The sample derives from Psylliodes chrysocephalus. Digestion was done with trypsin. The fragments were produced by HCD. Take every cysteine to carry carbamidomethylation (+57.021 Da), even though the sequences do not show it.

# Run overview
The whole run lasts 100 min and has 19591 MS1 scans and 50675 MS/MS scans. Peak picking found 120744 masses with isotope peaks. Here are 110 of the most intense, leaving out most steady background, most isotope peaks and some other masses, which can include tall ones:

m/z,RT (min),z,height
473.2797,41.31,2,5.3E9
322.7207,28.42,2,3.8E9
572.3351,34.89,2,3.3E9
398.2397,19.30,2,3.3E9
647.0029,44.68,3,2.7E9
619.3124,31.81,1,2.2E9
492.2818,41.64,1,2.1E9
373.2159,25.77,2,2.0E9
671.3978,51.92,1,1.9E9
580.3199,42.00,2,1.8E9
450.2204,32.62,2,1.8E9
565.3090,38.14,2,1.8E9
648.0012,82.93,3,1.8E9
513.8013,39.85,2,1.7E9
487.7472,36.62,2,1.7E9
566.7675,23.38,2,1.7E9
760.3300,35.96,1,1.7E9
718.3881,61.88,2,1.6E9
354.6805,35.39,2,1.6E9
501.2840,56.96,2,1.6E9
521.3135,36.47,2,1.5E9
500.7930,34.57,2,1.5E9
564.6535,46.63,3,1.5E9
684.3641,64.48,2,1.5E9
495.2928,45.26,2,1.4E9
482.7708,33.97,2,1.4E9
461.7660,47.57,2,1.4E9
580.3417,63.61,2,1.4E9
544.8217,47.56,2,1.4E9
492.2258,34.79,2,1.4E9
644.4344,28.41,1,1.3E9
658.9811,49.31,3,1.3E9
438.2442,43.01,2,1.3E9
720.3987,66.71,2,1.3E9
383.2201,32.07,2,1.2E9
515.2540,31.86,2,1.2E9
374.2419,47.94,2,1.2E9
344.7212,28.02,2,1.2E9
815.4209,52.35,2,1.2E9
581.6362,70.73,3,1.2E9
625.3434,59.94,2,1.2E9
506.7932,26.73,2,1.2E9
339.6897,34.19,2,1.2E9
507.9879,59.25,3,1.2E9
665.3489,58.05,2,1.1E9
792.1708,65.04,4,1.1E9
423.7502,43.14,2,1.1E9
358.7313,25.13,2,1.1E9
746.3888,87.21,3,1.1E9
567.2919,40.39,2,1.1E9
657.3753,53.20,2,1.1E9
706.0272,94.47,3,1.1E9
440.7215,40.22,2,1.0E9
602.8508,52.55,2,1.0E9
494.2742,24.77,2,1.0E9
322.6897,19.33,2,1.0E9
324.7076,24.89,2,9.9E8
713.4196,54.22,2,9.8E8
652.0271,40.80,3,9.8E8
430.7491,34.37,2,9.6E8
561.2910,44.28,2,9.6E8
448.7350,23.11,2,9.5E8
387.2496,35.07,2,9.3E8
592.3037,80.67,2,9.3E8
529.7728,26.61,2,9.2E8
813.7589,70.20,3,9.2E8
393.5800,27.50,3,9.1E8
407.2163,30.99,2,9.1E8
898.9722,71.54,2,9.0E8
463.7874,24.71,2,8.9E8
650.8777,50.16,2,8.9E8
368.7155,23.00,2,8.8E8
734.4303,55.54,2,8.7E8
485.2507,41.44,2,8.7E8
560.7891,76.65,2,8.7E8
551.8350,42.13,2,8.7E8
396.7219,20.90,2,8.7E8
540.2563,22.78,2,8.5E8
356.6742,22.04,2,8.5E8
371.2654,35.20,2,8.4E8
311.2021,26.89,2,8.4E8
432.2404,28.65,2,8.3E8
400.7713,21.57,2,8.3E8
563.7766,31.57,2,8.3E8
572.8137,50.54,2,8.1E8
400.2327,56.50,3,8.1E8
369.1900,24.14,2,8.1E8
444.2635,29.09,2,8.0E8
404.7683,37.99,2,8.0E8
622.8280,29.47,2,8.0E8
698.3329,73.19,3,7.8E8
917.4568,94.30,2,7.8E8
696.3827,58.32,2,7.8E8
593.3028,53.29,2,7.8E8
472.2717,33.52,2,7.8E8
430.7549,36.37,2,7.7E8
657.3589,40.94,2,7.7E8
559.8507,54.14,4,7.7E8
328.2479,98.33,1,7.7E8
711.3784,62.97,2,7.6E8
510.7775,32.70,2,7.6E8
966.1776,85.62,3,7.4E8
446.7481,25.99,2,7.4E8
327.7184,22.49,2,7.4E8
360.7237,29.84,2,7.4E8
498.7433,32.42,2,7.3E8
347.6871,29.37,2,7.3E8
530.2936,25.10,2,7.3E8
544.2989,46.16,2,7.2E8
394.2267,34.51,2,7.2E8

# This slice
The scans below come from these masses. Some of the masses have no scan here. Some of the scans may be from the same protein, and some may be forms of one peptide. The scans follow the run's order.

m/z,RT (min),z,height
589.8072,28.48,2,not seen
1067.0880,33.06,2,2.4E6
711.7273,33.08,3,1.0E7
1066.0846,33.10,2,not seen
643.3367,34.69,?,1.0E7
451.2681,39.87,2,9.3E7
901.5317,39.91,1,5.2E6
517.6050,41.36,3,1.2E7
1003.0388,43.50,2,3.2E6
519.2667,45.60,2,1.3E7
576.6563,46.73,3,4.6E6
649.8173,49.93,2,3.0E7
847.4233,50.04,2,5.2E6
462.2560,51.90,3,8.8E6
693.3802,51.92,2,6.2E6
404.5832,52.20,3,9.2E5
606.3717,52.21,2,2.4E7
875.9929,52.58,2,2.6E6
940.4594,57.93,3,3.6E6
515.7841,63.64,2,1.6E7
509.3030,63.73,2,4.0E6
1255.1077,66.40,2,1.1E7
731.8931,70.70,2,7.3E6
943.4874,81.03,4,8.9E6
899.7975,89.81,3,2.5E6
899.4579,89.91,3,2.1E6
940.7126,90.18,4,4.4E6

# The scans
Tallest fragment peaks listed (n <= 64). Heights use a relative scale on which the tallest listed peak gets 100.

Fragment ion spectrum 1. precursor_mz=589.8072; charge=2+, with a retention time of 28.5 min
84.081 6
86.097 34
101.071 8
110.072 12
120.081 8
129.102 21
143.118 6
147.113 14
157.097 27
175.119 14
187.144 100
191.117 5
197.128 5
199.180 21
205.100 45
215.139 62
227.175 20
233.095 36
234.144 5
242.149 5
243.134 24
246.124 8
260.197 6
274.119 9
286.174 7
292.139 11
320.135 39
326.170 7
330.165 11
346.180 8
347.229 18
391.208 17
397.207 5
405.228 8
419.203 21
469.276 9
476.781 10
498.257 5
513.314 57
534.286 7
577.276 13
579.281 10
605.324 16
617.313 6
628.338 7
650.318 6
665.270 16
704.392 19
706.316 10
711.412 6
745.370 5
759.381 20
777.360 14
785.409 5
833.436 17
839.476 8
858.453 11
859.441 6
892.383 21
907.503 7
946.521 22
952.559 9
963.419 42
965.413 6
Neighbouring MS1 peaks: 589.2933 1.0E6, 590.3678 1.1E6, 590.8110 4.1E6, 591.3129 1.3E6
Sequence: TMLEVATNATK - confident
From: ADP-ribosylhydrolase ARH3 (PSYICH_LOCUS11639, A0A9P0GF14)
Assignments: 84.081 = immonium K-NH3; 86.097 = immonium L/I; 129.102 = y1-H2O; 147.113 = y1; 205.100 = a2; 233.095 = b2; 346.180 = b3; 534.286 = y5; 605.324 = y6; 704.392 = y7; 833.436 = y8; 946.521 = y9
Apparently also in the isolation window: LLLQVQHISK (2+, m/z 589.87): 227.175 = b2; 234.144 = y2; 347.229 = y3; 711.412 = y6; 839.476 = y7; 952.559 = y8

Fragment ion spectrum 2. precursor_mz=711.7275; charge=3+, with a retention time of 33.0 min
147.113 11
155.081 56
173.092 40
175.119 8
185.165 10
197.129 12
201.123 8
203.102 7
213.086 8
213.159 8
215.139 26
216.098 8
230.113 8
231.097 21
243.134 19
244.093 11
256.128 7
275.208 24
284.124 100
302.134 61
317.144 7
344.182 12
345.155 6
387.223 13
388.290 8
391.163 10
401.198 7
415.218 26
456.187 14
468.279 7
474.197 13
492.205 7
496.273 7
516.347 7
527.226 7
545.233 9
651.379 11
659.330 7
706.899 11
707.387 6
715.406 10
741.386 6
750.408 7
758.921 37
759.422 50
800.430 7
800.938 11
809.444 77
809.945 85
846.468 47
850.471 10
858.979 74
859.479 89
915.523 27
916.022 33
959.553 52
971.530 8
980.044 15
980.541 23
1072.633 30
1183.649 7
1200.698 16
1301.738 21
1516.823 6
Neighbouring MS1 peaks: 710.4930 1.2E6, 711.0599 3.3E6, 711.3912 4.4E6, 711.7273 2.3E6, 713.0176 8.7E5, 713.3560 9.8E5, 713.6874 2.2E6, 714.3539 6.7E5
Sequence: ATEIVTSQTQILSNEQIKK selected as M+2 - confident
From: Uncharacterized protein (PSYICH_LOCUS4384, A0A9P0CR35)
Assignments: 147.113 = y1; 155.081 = b2-H2O; 173.092 = b2; 185.165 = IV-CO internal; 201.123 = VT internal; 203.102 = TE-CO internal; 213.086 = TE-H2O internal; 213.159 = IV internal; 215.139 = EI-CO internal; 216.098 = SQ internal; 230.113 = QT internal; 231.097 = TE internal; 243.134 = EI internal; 244.093 = NE internal; 275.208 = y2; 284.124 = b3-H2O; 302.134 = b3; 317.144 = TSQ internal; 344.182 = TEI internal; 387.223 = a4; 388.290 = y3; 415.218 = b4; 496.273 = b5-H2O; 516.347 = y4; 651.379 = y11^2; 706.899 = y12-NH3^2; 715.406 = y12^2; 750.408 = y13-NH3^2; 758.921 = y13^2; 759.422 = y13^2 iso1; 800.430 = y14-H2O^2; 800.938 = y14-NH3^2; 809.444 = y14^2; 809.945 = y14^2 iso1; 846.468 = y7; 850.471 = y15-NH3^2; 858.979 = y15^2; 859.479 = y15^2 iso1; 915.523 = y16^2; 916.022 = y16^2 iso1; 959.553 = y8; 971.530 = y17-NH3^2; 980.044 = y17^2; 980.541 = y17^2 iso1; 1072.633 = y9; 1200.698 = y10; 1301.738 = y11; 1516.823 = y13

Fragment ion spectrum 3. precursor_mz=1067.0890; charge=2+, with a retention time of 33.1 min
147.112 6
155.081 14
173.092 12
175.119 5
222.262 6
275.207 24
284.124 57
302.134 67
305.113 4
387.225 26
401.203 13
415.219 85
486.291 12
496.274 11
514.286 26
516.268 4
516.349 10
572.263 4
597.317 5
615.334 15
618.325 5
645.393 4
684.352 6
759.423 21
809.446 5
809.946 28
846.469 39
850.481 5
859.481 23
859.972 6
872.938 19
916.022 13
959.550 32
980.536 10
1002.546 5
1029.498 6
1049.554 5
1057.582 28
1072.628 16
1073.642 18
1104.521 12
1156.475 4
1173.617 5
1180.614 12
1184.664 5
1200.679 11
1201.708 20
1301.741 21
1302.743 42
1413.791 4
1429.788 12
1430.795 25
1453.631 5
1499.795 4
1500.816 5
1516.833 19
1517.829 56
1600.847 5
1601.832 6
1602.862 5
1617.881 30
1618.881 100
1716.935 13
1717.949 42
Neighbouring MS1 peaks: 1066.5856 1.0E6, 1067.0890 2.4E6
Sequence: ATEIVTSQ(+0.98)TQILSNEQIKK selected as M+1 - possible; or ATEIVTSQTQILSNEQIKK selected as M+2 - possible
From: Uncharacterized protein (PSYICH_LOCUS4384, A0A9P0CR35)
Assignments, assuming the first: 147.112 = y1; 155.081 = b2-H2O; 173.092 = b2; 275.207 = y2; 284.124 = b3-H2O; 302.134 = b3; 387.225 = a4; 415.219 = b4; 486.291 = a5; 496.274 = b5-H2O; 514.286 = b5; 516.349 = y4; 597.317 = b6-H2O; 615.334 = b6; 645.393 = y5; 684.352 = b7-H2O; 759.423 = y6; 809.946 = y14^2; 846.469 = y7; 859.481 = y15^2; 916.022 = y16^2; 959.550 = y8; 980.536 = y17^2; 1057.582 = p-H2O^2; 1072.628 = y9; 1173.617 = b11; 1200.679 = y10; 1301.741 = y11; 1302.743 = y11 iso1; 1430.795 = y12; 1499.795 = y13-H2O; 1500.816 = y13-NH3; 1517.829 = y13; 1600.847 = y14-H2O; 1601.832 = y14-NH3; 1618.881 = y14; 1717.949 = y15

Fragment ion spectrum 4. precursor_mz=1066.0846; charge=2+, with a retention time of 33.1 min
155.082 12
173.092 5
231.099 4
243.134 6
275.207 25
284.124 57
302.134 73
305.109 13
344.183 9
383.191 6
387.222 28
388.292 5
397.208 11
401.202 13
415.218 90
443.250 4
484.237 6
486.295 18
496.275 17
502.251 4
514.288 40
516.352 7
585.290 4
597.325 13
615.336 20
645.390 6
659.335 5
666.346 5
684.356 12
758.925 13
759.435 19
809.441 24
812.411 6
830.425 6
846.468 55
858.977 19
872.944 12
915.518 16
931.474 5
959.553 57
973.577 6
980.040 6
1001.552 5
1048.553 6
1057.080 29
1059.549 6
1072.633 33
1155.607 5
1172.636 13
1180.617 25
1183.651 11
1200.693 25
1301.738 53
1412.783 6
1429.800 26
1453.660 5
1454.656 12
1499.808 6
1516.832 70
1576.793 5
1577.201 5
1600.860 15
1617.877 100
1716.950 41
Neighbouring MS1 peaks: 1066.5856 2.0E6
Sequence: ATEIVTSQTQILSNEQIKK - confident
From: Uncharacterized protein (PSYICH_LOCUS4384, A0A9P0CR35)
Assignments: 155.082 = b2-H2O; 173.092 = b2; 231.099 = TE internal; 243.134 = EI internal; 275.207 = y2; 284.124 = b3-H2O; 302.134 = b3; 344.183 = TEI internal; 387.222 = a4; 388.292 = y3; 397.208 = b4-H2O; 415.218 = b4; 443.250 = TEIV internal; 486.295 = a5; 496.275 = b5-H2O; 514.288 = b5; 516.352 = y4; 597.325 = b6-H2O; 615.336 = b6; 645.390 = y5; 684.356 = b7-H2O; 758.925 = y13^2; 759.435 = y6; 809.441 = y14^2; 812.411 = b8-H2O; 830.425 = b8; 846.468 = y7; 858.977 = y15^2; 915.518 = y16^2; 931.474 = b9; 959.553 = y8; 980.040 = y17^2; 1057.080 = p-H2O^2; 1072.633 = y9; 1200.693 = y10; 1301.738 = y11; 1412.783 = y12-NH3; 1429.800 = y12; 1499.808 = y13-NH3; 1516.832 = y13; 1600.860 = y14-NH3; 1617.877 = y14; 1716.950 = y15

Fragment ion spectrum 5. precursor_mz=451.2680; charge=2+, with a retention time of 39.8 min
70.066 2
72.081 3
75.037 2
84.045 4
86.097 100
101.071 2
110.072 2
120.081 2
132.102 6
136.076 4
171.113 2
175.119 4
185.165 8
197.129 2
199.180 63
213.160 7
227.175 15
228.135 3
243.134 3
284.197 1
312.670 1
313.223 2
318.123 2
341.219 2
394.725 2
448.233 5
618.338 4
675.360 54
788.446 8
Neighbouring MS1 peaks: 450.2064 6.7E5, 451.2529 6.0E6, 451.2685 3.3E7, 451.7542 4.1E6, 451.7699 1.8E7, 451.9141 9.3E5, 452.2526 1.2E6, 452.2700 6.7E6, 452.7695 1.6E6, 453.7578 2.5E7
Sequence: ILGGLLCR - confident
From: Uncharacterized protein (PSYICH_LOCUS4384, A0A9P0CR35)
Assignments: 86.097 = immonium L/I; 171.113 = LG internal; 175.119 = y1; 199.180 = a2; 227.175 = b2; 228.135 = LGG internal; 284.197 = b3; 313.223 = a4; 318.123 = y2-NH3; 341.219 = b4; 394.725 = y7^2; 448.233 = y3; 618.338 = y5; 675.360 = y6; 788.446 = y7

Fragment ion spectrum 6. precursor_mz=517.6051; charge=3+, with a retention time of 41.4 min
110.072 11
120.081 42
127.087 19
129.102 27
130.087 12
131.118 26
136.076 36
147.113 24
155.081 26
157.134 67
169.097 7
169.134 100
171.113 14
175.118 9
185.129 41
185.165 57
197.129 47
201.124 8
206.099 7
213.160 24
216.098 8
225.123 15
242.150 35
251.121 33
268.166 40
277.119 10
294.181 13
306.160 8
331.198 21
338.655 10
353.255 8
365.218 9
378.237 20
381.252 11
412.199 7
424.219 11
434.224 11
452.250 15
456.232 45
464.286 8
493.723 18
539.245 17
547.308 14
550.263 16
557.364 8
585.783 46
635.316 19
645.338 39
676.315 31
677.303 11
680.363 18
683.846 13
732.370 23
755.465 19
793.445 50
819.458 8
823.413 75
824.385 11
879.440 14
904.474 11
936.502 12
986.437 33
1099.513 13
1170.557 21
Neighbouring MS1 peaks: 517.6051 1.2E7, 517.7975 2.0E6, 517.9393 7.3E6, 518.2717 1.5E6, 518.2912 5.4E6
Sequence: IAPVALYFHDNYK - confident
From: ADP-ribosylhydrolase ARH3 (PSYICH_LOCUS11639, A0A9P0GF14)
Assignments: 110.072 = immonium H; 120.081 = immonium F; 129.102 = y1-H2O; 130.087 = y1-NH3; 136.076 = immonium Y; 147.113 = y1; 157.134 = a2; 185.129 = b2; 268.166 = APV internal; 338.655 = y5^2; 353.255 = a4; 381.252 = b4; 424.219 = y3; 456.232 = y11^3; 493.723 = y7^2; 539.245 = y4; 550.263 = y8^2; 585.783 = y9^2; 635.316 = y10^2; 683.846 = y11^2; 986.437 = y7; 1099.513 = y8; 1170.557 = y9
Apparently also in the isolation window: LQLSEVAFK (2+, m/z 517.80): 242.150 = b2; 294.181 = y2; 365.218 = y3; 464.286 = y4; 680.363 = y6; 793.445 = y7

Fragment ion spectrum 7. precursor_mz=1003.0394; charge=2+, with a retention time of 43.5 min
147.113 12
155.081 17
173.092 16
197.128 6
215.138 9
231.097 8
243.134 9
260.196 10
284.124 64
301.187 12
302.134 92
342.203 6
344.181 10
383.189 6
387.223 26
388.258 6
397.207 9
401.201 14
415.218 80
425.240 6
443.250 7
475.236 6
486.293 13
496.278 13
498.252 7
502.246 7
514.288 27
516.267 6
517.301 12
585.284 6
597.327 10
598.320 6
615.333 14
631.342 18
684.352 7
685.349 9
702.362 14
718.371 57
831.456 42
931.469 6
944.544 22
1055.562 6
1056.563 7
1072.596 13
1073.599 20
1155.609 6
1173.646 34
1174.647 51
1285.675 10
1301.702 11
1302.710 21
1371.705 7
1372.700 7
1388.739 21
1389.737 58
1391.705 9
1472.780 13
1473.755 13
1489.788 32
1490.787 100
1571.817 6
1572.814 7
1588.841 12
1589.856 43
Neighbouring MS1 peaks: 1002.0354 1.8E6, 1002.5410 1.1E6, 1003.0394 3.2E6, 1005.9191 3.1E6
Sequence: ATEIVTSQTQILSNEQIK selected as M+2 - confident
From: Uncharacterized protein (PSYICH_LOCUS4384, A0A9P0CR35)
Assignments: 147.113 = y1; 155.081 = b2-H2O; 173.092 = b2; 215.138 = EI-CO internal; 231.097 = TE internal; 243.134 = EI internal; 260.196 = y2; 284.124 = b3-H2O; 302.134 = b3; 342.203 = EIV internal; 344.181 = TEI internal; 387.223 = a4; 388.258 = y3; 397.207 = b4-H2O; 415.218 = b4; 443.250 = TEIV internal; 486.293 = a5; 496.278 = b5-H2O; 514.288 = b5; 517.301 = y4; 597.327 = b6-H2O; 615.333 = b6; 631.342 = y5; 684.352 = b7-H2O; 702.362 = b7; 718.371 = y6; 831.456 = y7; 931.469 = b9; 944.544 = y8; 1055.562 = y9-NH3; 1056.563 = y9-NH3 iso1; 1072.596 = y9; 1073.599 = y9 iso1; 1173.646 = y10; 1174.647 = y10 iso1; 1301.702 = y11; 1302.710 = y11 iso1; 1371.705 = y12-NH3; 1372.700 = y12-NH3 iso1; 1388.739 = y12; 1389.737 = y12 iso1; 1472.780 = y13-NH3; 1489.788 = y13; 1490.787 = y13 iso1; 1571.817 = y14-NH3; 1572.814 = y14-NH3 iso1; 1588.841 = y14; 1589.856 = y14 iso1

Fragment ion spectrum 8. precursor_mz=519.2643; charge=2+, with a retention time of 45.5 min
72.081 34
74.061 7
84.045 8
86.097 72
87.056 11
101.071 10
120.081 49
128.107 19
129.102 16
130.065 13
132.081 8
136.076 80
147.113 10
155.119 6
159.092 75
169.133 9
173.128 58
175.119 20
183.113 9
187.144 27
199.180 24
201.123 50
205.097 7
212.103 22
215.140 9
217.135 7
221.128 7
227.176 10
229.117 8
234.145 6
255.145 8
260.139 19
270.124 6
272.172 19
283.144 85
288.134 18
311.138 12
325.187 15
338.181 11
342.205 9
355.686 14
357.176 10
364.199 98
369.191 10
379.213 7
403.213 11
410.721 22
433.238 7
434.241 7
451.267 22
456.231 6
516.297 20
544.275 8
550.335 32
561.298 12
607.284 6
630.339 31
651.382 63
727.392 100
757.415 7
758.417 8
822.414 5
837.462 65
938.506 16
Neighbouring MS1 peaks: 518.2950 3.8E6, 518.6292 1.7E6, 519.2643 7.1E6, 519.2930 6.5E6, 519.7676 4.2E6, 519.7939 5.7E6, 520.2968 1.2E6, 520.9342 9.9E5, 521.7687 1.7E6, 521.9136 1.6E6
Sequence: YFPNLMPR - confident
From: Uncharacterized protein (PSYICH_LOCUS14235, A0A9P0DBY1)
Assignments: 86.097 = immonium L/I; 87.056 = immonium N; 120.081 = immonium F; 136.076 = immonium Y; 175.119 = y1; 212.103 = PN internal; 255.145 = y2-NH3; 272.172 = y2; 283.144 = a2; 311.138 = b2; 325.187 = PNL internal; 355.686 = y6-NH3^2; 364.199 = y6^2; 403.213 = y3; 456.231 = PNLM internal; 516.297 = y4; 630.339 = y5; 727.392 = y6

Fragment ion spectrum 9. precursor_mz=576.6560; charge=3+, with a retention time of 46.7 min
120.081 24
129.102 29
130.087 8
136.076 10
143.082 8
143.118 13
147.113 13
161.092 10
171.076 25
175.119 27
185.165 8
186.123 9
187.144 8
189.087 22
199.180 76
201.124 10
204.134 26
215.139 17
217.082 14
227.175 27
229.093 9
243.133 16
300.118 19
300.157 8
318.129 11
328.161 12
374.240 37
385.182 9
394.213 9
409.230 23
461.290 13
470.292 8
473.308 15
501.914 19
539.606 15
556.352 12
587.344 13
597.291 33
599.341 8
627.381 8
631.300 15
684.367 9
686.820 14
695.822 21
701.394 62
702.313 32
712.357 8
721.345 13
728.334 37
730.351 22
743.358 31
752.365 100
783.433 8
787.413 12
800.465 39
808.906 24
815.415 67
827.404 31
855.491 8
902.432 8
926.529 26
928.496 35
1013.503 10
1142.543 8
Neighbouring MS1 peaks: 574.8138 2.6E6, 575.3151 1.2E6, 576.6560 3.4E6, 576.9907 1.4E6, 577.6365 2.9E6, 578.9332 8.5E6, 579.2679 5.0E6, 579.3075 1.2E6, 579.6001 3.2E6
Sequence: SEEKLDILVNNVGIGK - confident
From: Uncharacterized protein (PSYICH_LOCUS14235, A0A9P0DBY1)
Assignments: 129.102 = y1-H2O; 130.087 = y1-NH3; 147.113 = y1; 186.123 = y2-H2O; 189.087 = a2; 204.134 = y2; 217.082 = b2; 318.129 = a3; 328.161 = VNN internal; 374.240 = y4; 385.182 = NNVG internal; 473.308 = y5; 684.367 = y7-NH3; 701.394 = y7; 783.433 = y8-NH3; 800.465 = y8; 815.415 = b7; 928.496 = b8

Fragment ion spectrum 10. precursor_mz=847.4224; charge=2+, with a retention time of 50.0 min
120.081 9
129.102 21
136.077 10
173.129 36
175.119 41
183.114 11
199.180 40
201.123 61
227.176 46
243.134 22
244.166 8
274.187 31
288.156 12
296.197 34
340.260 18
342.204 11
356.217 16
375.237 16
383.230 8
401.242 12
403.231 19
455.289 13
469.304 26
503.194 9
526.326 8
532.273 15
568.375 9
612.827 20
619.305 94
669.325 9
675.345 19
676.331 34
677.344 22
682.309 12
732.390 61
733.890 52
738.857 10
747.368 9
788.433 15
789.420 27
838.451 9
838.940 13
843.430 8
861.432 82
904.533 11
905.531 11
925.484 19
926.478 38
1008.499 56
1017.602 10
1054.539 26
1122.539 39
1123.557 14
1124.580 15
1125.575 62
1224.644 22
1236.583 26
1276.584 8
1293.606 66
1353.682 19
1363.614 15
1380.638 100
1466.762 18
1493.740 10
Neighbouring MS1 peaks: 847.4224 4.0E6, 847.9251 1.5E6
Sequence: LSISGNNFEISEEVR - confident
From: Carbohydrate kinase PfkB domain-containing protein (PSYICH_LOCUS3606, A0A9P0G933)
Assignments: 120.081 = immonium F; 173.129 = a2; 175.119 = y1; 183.114 = b2-H2O; 201.123 = b2; 243.134 = EI internal; 274.187 = y2; 288.156 = SIS internal; 296.197 = b3-H2O; 383.230 = b4-H2O; 401.242 = b4; 403.231 = y3; 532.273 = y4; 619.305 = y5; 669.325 = b7-NH3; 682.309 = y12-NH3^2; 732.390 = y6; 738.857 = y13-NH3^2; 747.368 = y13^2; 861.432 = y7; 1008.499 = y8; 1122.539 = y9; 1236.583 = y10; 1276.584 = y11-NH3; 1293.606 = y11; 1363.614 = y12-NH3; 1380.638 = y12

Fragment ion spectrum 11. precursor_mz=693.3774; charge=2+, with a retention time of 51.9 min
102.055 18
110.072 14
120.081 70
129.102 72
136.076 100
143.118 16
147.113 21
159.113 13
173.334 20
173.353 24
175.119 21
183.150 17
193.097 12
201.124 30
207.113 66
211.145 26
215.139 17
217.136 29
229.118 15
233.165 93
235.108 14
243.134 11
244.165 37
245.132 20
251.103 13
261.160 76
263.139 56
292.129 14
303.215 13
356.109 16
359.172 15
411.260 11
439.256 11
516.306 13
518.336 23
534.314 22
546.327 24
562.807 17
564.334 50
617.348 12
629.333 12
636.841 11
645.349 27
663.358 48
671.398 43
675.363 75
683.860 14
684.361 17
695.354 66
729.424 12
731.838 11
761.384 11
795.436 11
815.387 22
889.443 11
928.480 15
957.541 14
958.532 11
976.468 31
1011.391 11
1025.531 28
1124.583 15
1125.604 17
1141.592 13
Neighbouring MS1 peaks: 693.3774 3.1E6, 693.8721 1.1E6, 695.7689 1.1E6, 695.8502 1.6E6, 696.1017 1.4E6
Sequence: LFVTEFFKEPK selected as M+1 - possible
From: ADP-ribosylhydrolase ARH3 (PSYICH_LOCUS11639, A0A9P0GF14), if the peptide is right
Assignments: 102.055 = immonium E; 120.081 = immonium F; 129.102 = y1-H2O; 147.113 = y1; 233.165 = a2; 244.165 = y2; 261.160 = b2; 562.807 = y9^2; 684.361 = p-NH3^2; 795.436 = y6; 1025.531 = y8; 1141.592 = b9

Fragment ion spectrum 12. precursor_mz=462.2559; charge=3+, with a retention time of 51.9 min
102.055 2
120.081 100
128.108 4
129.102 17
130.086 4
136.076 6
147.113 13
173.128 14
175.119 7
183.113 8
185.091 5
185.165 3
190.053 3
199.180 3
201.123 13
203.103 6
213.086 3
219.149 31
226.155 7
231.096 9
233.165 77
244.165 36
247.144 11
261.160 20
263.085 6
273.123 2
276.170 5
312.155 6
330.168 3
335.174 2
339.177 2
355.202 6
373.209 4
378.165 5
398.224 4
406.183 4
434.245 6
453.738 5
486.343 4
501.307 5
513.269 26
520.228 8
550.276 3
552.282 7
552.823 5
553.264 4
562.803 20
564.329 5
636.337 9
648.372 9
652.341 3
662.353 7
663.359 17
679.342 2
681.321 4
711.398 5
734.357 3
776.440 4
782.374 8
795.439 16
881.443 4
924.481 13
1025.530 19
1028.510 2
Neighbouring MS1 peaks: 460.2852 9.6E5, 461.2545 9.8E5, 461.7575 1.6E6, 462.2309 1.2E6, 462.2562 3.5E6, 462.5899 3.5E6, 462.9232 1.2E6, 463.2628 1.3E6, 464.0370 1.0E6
Sequence: LFVTEFFKEPK - confident
From: ADP-ribosylhydrolase ARH3 (PSYICH_LOCUS11639, A0A9P0GF14)
Assignments: 102.055 = immonium E; 120.081 = immonium F; 129.102 = y1-H2O; 130.086 = y1-NH3; 147.113 = y1; 173.128 = VT-CO internal; 183.113 = VT-H2O internal; 201.123 = VT internal; 203.103 = TE-CO internal; 213.086 = TE-H2O internal; 219.149 = FV-CO internal; 226.155 = y2-H2O; 231.096 = TE internal; 233.165 = a2; 244.165 = y2; 247.144 = FV internal; 261.160 = b2; 276.170 = FK internal; 312.155 = VTE-H2O internal; 330.168 = VTE internal; 355.202 = y3-H2O; 373.209 = y3; 378.165 = TEF internal; 398.224 = y6^2; 453.738 = y7-H2O^2; 501.307 = y4; 513.269 = y8^2; 552.282 = EFFK internal; 562.803 = y9^2; 636.337 = y10^2; 648.372 = y5; 795.439 = y6; 924.481 = y7; 1025.530 = y8

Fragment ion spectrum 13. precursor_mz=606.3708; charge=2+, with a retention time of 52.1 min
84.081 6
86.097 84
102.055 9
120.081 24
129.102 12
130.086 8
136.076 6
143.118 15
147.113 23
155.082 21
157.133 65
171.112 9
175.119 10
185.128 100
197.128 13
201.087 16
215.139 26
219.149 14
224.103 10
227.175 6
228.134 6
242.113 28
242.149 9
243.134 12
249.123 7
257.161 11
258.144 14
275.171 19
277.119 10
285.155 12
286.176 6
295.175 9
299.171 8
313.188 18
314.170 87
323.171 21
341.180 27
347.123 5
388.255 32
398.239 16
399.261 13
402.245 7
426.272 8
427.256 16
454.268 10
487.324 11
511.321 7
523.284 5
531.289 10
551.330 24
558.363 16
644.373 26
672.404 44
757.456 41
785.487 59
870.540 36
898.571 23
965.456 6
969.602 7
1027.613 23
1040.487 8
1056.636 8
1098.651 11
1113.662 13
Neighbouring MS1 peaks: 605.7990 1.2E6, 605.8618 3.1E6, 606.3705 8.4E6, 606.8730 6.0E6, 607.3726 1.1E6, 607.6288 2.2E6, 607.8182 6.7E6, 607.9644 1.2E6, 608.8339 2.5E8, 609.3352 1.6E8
Sequence: LAEIINAVIQK - confident
From: Uncharacterized protein (PSYICH_LOCUS4384, A0A9P0CR35)
Assignments: 84.081 = immonium K-NH3; 86.097 = immonium L/I; 102.055 = immonium E; 129.102 = y1-H2O; 130.086 = y1-NH3; 143.118 = AV-CO internal; 147.113 = y1; 157.133 = a2; 171.112 = AV internal; 185.128 = b2; 201.087 = AE internal; 215.139 = EI-CO internal; 227.175 = II internal; 228.134 = IN internal; 242.149 = IQ internal; 243.134 = EI internal; 257.161 = y2-H2O; 258.144 = y2-NH3; 275.171 = y2; 285.155 = NAV internal; 286.176 = a3; 299.171 = INA internal; 314.170 = b3; 388.255 = y3; 398.239 = INAV internal; 399.261 = a4; 427.256 = b4; 487.324 = y4; 558.363 = y5; 672.404 = y6; 785.487 = y7; 898.571 = y8; 1027.613 = y9; 1098.651 = y10

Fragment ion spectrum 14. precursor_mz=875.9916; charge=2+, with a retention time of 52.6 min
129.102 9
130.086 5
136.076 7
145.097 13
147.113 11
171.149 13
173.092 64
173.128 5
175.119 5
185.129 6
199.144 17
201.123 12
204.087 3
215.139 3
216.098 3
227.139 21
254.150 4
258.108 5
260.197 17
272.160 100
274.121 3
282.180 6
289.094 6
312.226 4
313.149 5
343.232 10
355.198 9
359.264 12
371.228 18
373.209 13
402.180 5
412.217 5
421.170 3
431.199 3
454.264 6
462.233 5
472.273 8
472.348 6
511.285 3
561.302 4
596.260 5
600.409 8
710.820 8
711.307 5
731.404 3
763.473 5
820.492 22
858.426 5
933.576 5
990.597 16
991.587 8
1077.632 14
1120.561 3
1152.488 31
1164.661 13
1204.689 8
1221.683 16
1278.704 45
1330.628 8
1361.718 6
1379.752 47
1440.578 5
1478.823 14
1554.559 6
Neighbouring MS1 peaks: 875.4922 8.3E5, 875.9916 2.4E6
Sequence: TAVVTGGSSGLGYQIVLK selected as M+1 - confident
From: Uncharacterized protein (PSYICH_LOCUS14235, A0A9P0DBY1)
Assignments: 129.102 = y1-H2O; 130.086 = y1-NH3; 136.076 = immonium Y; 145.097 = a2; 147.113 = y1; 171.149 = VV-CO internal; 173.092 = b2; 173.128 = VT-CO internal; 199.144 = VV internal; 201.123 = VT internal; 216.098 = TGG internal; 254.150 = b3-H2O; 260.197 = y2; 272.160 = b3; 343.232 = a4; 359.264 = y3; 371.228 = b4; 454.264 = b5-H2O; 462.233 = LGYQ internal; 472.273 = b5; 472.348 = y4; 511.285 = b6-H2O; 600.409 = y5; 731.404 = y15-NH3^2; 763.473 = y6; 820.492 = y7; 933.576 = y8; 990.597 = y9; 1077.632 = y10; 1164.661 = y11; 1221.683 = y12; 1278.704 = y13; 1379.752 = y14; 1478.823 = y15

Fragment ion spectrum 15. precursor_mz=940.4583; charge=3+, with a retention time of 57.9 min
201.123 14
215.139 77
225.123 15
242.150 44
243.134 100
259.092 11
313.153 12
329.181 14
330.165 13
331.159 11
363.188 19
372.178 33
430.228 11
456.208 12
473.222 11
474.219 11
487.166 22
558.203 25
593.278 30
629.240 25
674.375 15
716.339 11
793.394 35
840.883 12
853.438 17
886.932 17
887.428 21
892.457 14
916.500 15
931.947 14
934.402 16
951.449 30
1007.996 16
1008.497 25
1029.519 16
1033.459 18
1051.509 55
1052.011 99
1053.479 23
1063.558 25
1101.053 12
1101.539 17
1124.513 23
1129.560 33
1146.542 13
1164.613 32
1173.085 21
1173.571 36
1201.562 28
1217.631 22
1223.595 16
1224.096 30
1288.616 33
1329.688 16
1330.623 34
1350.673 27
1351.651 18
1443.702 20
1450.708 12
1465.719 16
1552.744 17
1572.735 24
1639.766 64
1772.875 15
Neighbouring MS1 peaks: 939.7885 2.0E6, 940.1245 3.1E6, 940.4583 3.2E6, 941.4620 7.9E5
Sequence: LEETSGVSIESIEIEGDHVSITETDK selected as M+2 - confident
From: Uncharacterized protein (PSYICH_LOCUS4384, A0A9P0CR35)
Assignments: 201.123 = SI internal; 215.139 = a2; 225.123 = b2-H2O; 243.134 = b2; 259.092 = EE internal; 330.165 = SIE internal; 331.159 = SGVS internal; 363.188 = y3; 372.178 = b3; 473.222 = b4; 474.219 = y4-H2O; 593.278 = y5; 716.339 = b7; 793.394 = y7; 886.932 = y16^2; 887.428 = y16^2 iso1; 892.457 = y8; 951.449 = y17^2; 1007.996 = y18^2; 1008.497 = y18^2 iso1; 1029.519 = y9; 1051.509 = y19^2; 1052.011 = y19^2 iso1; 1101.053 = y20^2; 1129.560 = y21^2; 1173.085 = y22^2; 1201.562 = y11; 1223.595 = y23^2; 1224.096 = y23^2 iso1; 1330.623 = y12; 1443.702 = y13; 1572.735 = y14; 1772.875 = y16

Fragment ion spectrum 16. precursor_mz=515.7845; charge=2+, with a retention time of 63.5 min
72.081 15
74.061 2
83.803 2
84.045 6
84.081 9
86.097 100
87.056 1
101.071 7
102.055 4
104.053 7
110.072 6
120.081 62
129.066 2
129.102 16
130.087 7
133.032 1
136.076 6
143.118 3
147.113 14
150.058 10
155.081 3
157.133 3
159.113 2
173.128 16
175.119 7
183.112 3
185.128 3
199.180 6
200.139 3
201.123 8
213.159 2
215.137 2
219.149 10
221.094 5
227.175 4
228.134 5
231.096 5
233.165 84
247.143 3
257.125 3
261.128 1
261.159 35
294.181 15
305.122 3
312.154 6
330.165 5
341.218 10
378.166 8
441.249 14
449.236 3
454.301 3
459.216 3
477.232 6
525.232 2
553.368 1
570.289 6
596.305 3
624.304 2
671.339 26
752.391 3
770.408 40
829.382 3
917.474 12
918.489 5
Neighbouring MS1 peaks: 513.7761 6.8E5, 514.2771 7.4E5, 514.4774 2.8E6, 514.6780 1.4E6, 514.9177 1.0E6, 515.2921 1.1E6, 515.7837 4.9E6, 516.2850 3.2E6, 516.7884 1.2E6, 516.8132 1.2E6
Compared with scan 12, this peptide measures about 354.19 Da lighter. The peaks in common include that scan's b2 and y1. Moved by the same mass: scan 12's y5 to 294.181 (y2 here), y6 to 441.249 (y3 here), y7 to 570.289 (y4 here), y8 to 671.339 (y5 here).
Sequence: LFVTEFFK - confident
From: ADP-ribosylhydrolase ARH3 (PSYICH_LOCUS11639, A0A9P0GF14)
Assignments: 72.081 = immonium V; 74.061 = immonium T; 84.045 = immonium E-H2O; 84.081 = immonium K-NH3; 86.097 = immonium L/I; 102.055 = immonium E; 120.081 = immonium F; 129.102 = y1-H2O; 130.087 = y1-NH3; 147.113 = y1; 173.128 = VT-CO internal; 183.112 = VT-H2O internal; 201.123 = VT internal; 219.149 = FV-CO internal; 231.096 = TE internal; 233.165 = a2; 247.143 = FV internal; 261.159 = b2; 294.181 = y2; 312.154 = VTE-H2O internal; 330.165 = VTE internal; 378.166 = TEF internal; 441.249 = y3; 477.232 = FVTE internal; 525.232 = TEFF internal; 570.289 = y4; 671.339 = y5; 752.391 = y6-H2O; 770.408 = y6; 917.474 = y7

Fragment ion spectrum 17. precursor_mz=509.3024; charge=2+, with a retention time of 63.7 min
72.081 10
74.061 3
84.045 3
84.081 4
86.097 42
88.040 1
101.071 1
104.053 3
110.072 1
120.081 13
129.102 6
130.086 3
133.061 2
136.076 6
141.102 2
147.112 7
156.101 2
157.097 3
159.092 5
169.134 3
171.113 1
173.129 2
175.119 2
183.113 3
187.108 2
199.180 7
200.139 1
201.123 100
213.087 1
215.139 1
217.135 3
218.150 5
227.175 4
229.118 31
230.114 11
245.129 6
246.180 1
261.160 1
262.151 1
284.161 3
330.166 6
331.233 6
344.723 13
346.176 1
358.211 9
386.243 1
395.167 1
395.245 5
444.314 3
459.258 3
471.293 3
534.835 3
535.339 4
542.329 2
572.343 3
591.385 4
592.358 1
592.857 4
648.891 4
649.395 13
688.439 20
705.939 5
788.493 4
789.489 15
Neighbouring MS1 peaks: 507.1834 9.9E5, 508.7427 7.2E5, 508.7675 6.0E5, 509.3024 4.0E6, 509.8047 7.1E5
Sequence: DITPFLLAK - confident
From: Carbohydrate kinase PfkB domain-containing protein (PSYICH_LOCUS3606, A0A9P0G933)
Assignments: 74.061 = immonium T; 84.081 = immonium K-NH3; 86.097 = immonium L/I; 88.040 = a1; 120.081 = immonium F; 129.102 = y1-H2O; 130.086 = y1-NH3; 147.112 = y1; 199.180 = LL-CO internal; 200.139 = y2-H2O; 201.123 = a2; 215.139 = IT internal; 217.135 = PF-CO internal; 218.150 = y2; 227.175 = LL internal; 229.118 = b2; 245.129 = PF internal; 261.160 = FL internal; 330.166 = b3; 331.233 = y3; 344.723 = y6^2; 346.176 = TPF internal; 358.211 = PFL internal; 386.243 = y7-H2O^2; 395.245 = y7^2; 444.314 = y4; 459.258 = ITPF internal; 471.293 = PFLL internal; 542.329 = PFLLA internal; 591.385 = y5; 688.439 = y6; 789.489 = y7

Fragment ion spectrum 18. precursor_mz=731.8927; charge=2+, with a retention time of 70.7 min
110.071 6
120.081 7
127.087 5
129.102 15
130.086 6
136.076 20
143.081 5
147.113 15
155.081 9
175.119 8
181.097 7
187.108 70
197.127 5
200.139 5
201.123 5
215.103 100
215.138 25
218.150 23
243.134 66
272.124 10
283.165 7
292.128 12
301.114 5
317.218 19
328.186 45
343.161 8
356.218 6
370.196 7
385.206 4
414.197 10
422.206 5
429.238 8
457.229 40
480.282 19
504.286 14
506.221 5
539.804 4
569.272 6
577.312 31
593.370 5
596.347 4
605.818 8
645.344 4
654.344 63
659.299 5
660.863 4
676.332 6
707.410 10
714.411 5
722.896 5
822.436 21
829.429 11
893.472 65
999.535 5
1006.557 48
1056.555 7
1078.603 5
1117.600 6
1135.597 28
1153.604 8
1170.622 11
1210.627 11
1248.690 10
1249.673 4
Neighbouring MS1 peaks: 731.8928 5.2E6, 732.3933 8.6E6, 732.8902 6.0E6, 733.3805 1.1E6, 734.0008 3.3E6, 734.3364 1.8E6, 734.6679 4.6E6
Sequence: DVLEIADNLYVAK - confident
From: ADP-ribosylhydrolase ARH3 (PSYICH_LOCUS11639, A0A9P0GF14)
Assignments: 129.102 = y1-H2O; 130.086 = y1-NH3; 136.076 = immonium Y; 147.113 = y1; 187.108 = a2; 200.139 = y2-H2O; 201.123 = y2-NH3; 215.103 = b2; 215.138 = LE-CO internal; 218.150 = y2; 243.134 = LE internal; 301.114 = ADN internal; 317.218 = y3; 328.186 = b3; 343.161 = DNL internal; 356.218 = LEI internal; 414.197 = IADN internal; 457.229 = b4; 480.282 = y4; 506.221 = DNLY internal; 593.370 = y5; 707.410 = y6; 822.436 = y7; 893.472 = y8; 1006.557 = y9; 1135.597 = y10; 1248.690 = y11
Apparently also in the isolation window: GVPGPGGIFLFGSMK (2+, m/z 732.39): 422.206 = y4; 569.272 = y5; 829.429 = y7; 999.535 = y9; 1056.555 = y10; 1153.604 = y11; 1210.627 = y12

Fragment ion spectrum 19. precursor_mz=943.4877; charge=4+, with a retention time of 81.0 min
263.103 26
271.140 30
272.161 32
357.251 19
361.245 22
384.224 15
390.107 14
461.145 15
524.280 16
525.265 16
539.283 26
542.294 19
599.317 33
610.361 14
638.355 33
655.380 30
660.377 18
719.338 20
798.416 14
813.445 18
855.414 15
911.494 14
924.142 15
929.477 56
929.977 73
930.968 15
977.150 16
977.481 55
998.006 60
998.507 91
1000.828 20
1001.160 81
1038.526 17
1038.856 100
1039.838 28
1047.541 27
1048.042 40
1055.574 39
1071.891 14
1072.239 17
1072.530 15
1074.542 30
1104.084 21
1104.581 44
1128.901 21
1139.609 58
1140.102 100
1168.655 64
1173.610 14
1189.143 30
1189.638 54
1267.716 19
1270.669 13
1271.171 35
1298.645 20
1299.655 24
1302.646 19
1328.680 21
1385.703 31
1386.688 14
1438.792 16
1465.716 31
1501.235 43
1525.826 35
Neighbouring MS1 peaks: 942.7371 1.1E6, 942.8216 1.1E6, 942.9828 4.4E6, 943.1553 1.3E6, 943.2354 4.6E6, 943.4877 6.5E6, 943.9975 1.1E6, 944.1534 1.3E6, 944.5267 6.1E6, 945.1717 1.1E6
Sequence: unassigned

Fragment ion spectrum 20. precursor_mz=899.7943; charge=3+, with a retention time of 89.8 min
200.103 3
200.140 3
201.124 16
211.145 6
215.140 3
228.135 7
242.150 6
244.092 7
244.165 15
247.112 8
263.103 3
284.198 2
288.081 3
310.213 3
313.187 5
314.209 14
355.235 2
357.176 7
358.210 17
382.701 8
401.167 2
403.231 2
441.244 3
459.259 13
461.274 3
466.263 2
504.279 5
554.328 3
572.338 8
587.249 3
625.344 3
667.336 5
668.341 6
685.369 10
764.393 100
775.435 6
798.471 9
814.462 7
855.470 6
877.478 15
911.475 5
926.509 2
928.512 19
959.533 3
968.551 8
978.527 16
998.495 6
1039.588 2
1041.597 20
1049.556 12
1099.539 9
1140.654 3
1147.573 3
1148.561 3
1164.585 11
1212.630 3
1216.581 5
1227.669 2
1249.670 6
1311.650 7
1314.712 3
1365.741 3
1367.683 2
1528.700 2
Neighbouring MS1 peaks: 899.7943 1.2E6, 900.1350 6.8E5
Sequence: SLLFSNLN(+0.98)EESFSSVLNEILTNPK selected as M+1 - likely; or SLLFSNLNEESFSSVLNEILTNPK selected as M+2 - unlikely
From: UDP-glucuronosyltransferase (PSYICH_LOCUS2417, A0A9P0CJK5)
Assignments, assuming the first: 201.124 = b2; 244.165 = y2; 314.209 = b3; 357.176 = LNE internal; 358.210 = y3; 441.244 = y4-H2O; 459.259 = y4; 461.274 = b4; 554.328 = y5-H2O; 572.338 = y5; 775.435 = b7; 814.462 = y7; 911.475 = y8-NH3; 928.512 = y8; 1041.597 = y9; 1140.654 = y10; 1148.561 = b10; 1314.712 = y12

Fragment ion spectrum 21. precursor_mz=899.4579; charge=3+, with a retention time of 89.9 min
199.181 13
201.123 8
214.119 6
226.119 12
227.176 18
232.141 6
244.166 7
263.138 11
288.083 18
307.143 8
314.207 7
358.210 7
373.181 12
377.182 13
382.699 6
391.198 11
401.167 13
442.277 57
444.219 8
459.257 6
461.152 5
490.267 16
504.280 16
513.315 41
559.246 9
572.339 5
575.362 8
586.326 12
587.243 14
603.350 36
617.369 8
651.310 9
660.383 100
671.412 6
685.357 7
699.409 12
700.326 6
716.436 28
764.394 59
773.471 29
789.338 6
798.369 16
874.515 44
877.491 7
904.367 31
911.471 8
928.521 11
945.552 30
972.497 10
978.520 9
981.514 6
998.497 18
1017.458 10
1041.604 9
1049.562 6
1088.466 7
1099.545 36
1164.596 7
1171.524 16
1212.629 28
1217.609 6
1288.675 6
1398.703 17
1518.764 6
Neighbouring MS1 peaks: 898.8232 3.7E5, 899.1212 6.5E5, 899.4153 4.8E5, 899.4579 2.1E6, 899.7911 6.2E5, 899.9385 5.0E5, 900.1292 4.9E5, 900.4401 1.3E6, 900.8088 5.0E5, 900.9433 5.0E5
Sequence: SLLFSNLN(+0.98)EESFSSVLNEILTNPK - possible; or SLLFSN(+0.98)LNEESFSSVLNEILTNPK - unlikely
From: UDP-glucuronosyltransferase (PSYICH_LOCUS2417, A0A9P0CJK5), if the peptide is right
Assignments, assuming the first: 201.123 = b2; 244.166 = y2; 314.207 = b3; 358.210 = y3; 459.257 = y4; 572.339 = y5; 911.471 = y8-NH3; 928.521 = y8; 1041.604 = y9

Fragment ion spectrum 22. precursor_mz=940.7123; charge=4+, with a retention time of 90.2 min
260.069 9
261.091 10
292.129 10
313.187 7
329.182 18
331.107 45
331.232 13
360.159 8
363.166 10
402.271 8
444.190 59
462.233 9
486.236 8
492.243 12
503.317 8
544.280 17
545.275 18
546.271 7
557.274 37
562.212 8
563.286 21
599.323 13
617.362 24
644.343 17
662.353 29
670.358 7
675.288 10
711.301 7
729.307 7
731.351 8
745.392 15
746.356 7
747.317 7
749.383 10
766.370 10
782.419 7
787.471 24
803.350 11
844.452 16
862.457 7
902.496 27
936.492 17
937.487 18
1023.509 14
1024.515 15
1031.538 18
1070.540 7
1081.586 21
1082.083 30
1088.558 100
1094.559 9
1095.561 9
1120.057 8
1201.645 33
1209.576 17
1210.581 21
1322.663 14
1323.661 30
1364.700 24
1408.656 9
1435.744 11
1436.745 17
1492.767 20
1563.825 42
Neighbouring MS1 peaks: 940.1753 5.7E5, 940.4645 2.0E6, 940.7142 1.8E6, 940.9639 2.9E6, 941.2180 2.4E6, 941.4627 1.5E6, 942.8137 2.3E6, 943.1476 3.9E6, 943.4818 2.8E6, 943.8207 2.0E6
Sequence: TVQYAVSLGGDTDTIACMAGAIAGAYLGEDGINTALAK selected as M+1 - confident
From: ADP-ribosylhydrolase ARH3 (PSYICH_LOCUS11639, A0A9P0GF14)
Assignments: 292.129 = QY internal; 313.187 = AGAI internal; 329.182 = b3; 331.232 = y3; 363.166 = QYA internal; 402.271 = y4; 462.233 = VQYA internal; 492.243 = b4; 503.317 = y5; 545.275 = b5-H2O; 563.286 = b5; 617.362 = y6; 644.343 = b6-H2O; 662.353 = b6; 749.383 = b7; 787.471 = y8; 844.452 = b8-H2O; 862.457 = b8; 902.496 = y9; 1031.538 = y10; 1070.540 = y11-H2O; 1088.558 = y11; 1201.645 = y12; 1364.700 = y13; 1408.656 = b14; 1435.744 = y14; 1436.745 = y14 iso1; 1492.767 = y15

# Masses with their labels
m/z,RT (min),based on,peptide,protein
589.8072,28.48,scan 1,TMLEVATNATK,ADP-ribosylhydrolase ARH3 (A0A9P0GF14)
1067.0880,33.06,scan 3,ATEIVTSQ(+0.98)TQILSNEQIKK selected as M+1 (uncertain),Uncharacterized protein (A0A9P0CR35)
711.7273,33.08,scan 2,ATEIVTSQTQILSNEQIKK selected as M+2,Uncharacterized protein (A0A9P0CR35)
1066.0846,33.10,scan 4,ATEIVTSQTQILSNEQIKK,Uncharacterized protein (A0A9P0CR35)
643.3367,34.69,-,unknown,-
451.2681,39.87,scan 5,ILGGLLCR,Uncharacterized protein (A0A9P0CR35)
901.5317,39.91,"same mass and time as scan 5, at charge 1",ILGGLLCR,Uncharacterized protein (A0A9P0CR35)
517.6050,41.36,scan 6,IAPVALYFHDNYK,ADP-ribosylhydrolase ARH3 (A0A9P0GF14)
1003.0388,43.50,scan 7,ATEIVTSQTQILSNEQIK selected as M+2,Uncharacterized protein (A0A9P0CR35)
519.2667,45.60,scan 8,YFPNLMPR,Uncharacterized protein (A0A9P0DBY1)
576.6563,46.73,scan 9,SEEKLDILVNNVGIGK,Uncharacterized protein (A0A9P0DBY1)
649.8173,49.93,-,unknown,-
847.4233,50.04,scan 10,LSISGNNFEISEEVR,Carbohydrate kinase PfkB domain-containing protein (A0A9P0G933)
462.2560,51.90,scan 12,LFVTEFFKEPK,ADP-ribosylhydrolase ARH3 (A0A9P0GF14)
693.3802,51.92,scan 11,LFVTEFFKEPK selected as M+1 (uncertain),"ADP-ribosylhydrolase ARH3 (A0A9P0GF14), if the peptide is right"
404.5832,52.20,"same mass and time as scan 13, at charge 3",LAEIINAVIQK,Uncharacterized protein (A0A9P0CR35)
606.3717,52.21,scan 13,LAEIINAVIQK,Uncharacterized protein (A0A9P0CR35)
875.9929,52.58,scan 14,TAVVTGGSSGLGYQIVLK selected as M+1,Uncharacterized protein (A0A9P0DBY1)
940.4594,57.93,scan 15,LEETSGVSIESIEIEGDHVSITETDK selected as M+2,Uncharacterized protein (A0A9P0CR35)
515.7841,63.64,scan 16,LFVTEFFK,ADP-ribosylhydrolase ARH3 (A0A9P0GF14)
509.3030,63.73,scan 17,DITPFLLAK,Carbohydrate kinase PfkB domain-containing protein (A0A9P0G933)
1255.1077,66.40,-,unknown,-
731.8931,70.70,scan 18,DVLEIADNLYVAK,ADP-ribosylhydrolase ARH3 (A0A9P0GF14)
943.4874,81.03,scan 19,unknown,-
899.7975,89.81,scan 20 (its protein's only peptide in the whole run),SLLFSNLN(+0.98)EESFSSVLNEILTNPK selected as M+1 (uncertain),UDP-glucuronosyltransferase (A0A9P0CJK5) (rests on one peptide)
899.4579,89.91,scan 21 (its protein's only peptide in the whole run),SLLFSNLN(+0.98)EESFSSVLNEILTNPK (only a guess),"UDP-glucuronosyltransferase (A0A9P0CJK5), if the peptide is right (rests on one peptide)"
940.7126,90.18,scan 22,TVQYAVSLGGDTDTIACMAGAIAGAYLGEDGINTALAK selected as M+1,ADP-ribosylhydrolase ARH3 (A0A9P0GF14)

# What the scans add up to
- Scans 1, 6, 12, 16, 18 and 22: 6 peptides of ADP-ribosylhydrolase ARH3 (PSYICH_LOCUS11639, A0A9P0GF14). These scans cover residues 98-108, 152-175, 306-343 and 350-362 of its 367 residues. Scan 11 may belong here too.
- Scans 2, 3, 4, 5, 7, 13 and 15: 5 peptides of Uncharacterized protein (PSYICH_LOCUS4384, A0A9P0CR35). These scans cover residues 2178-2204 and 2240-2276 of its 2276 residues.
- Scans 8, 9 and 14: 3 peptides of Uncharacterized protein (PSYICH_LOCUS14235, A0A9P0DBY1). These scans cover residues 40-57, 112-127 and 298-305 of its 333 residues.
- Scans 10 and 17: 2 peptides of Carbohydrate kinase PfkB domain-containing protein (PSYICH_LOCUS3606, A0A9P0G933). These scans cover residues 24-38 and 290-298 of its 683 residues.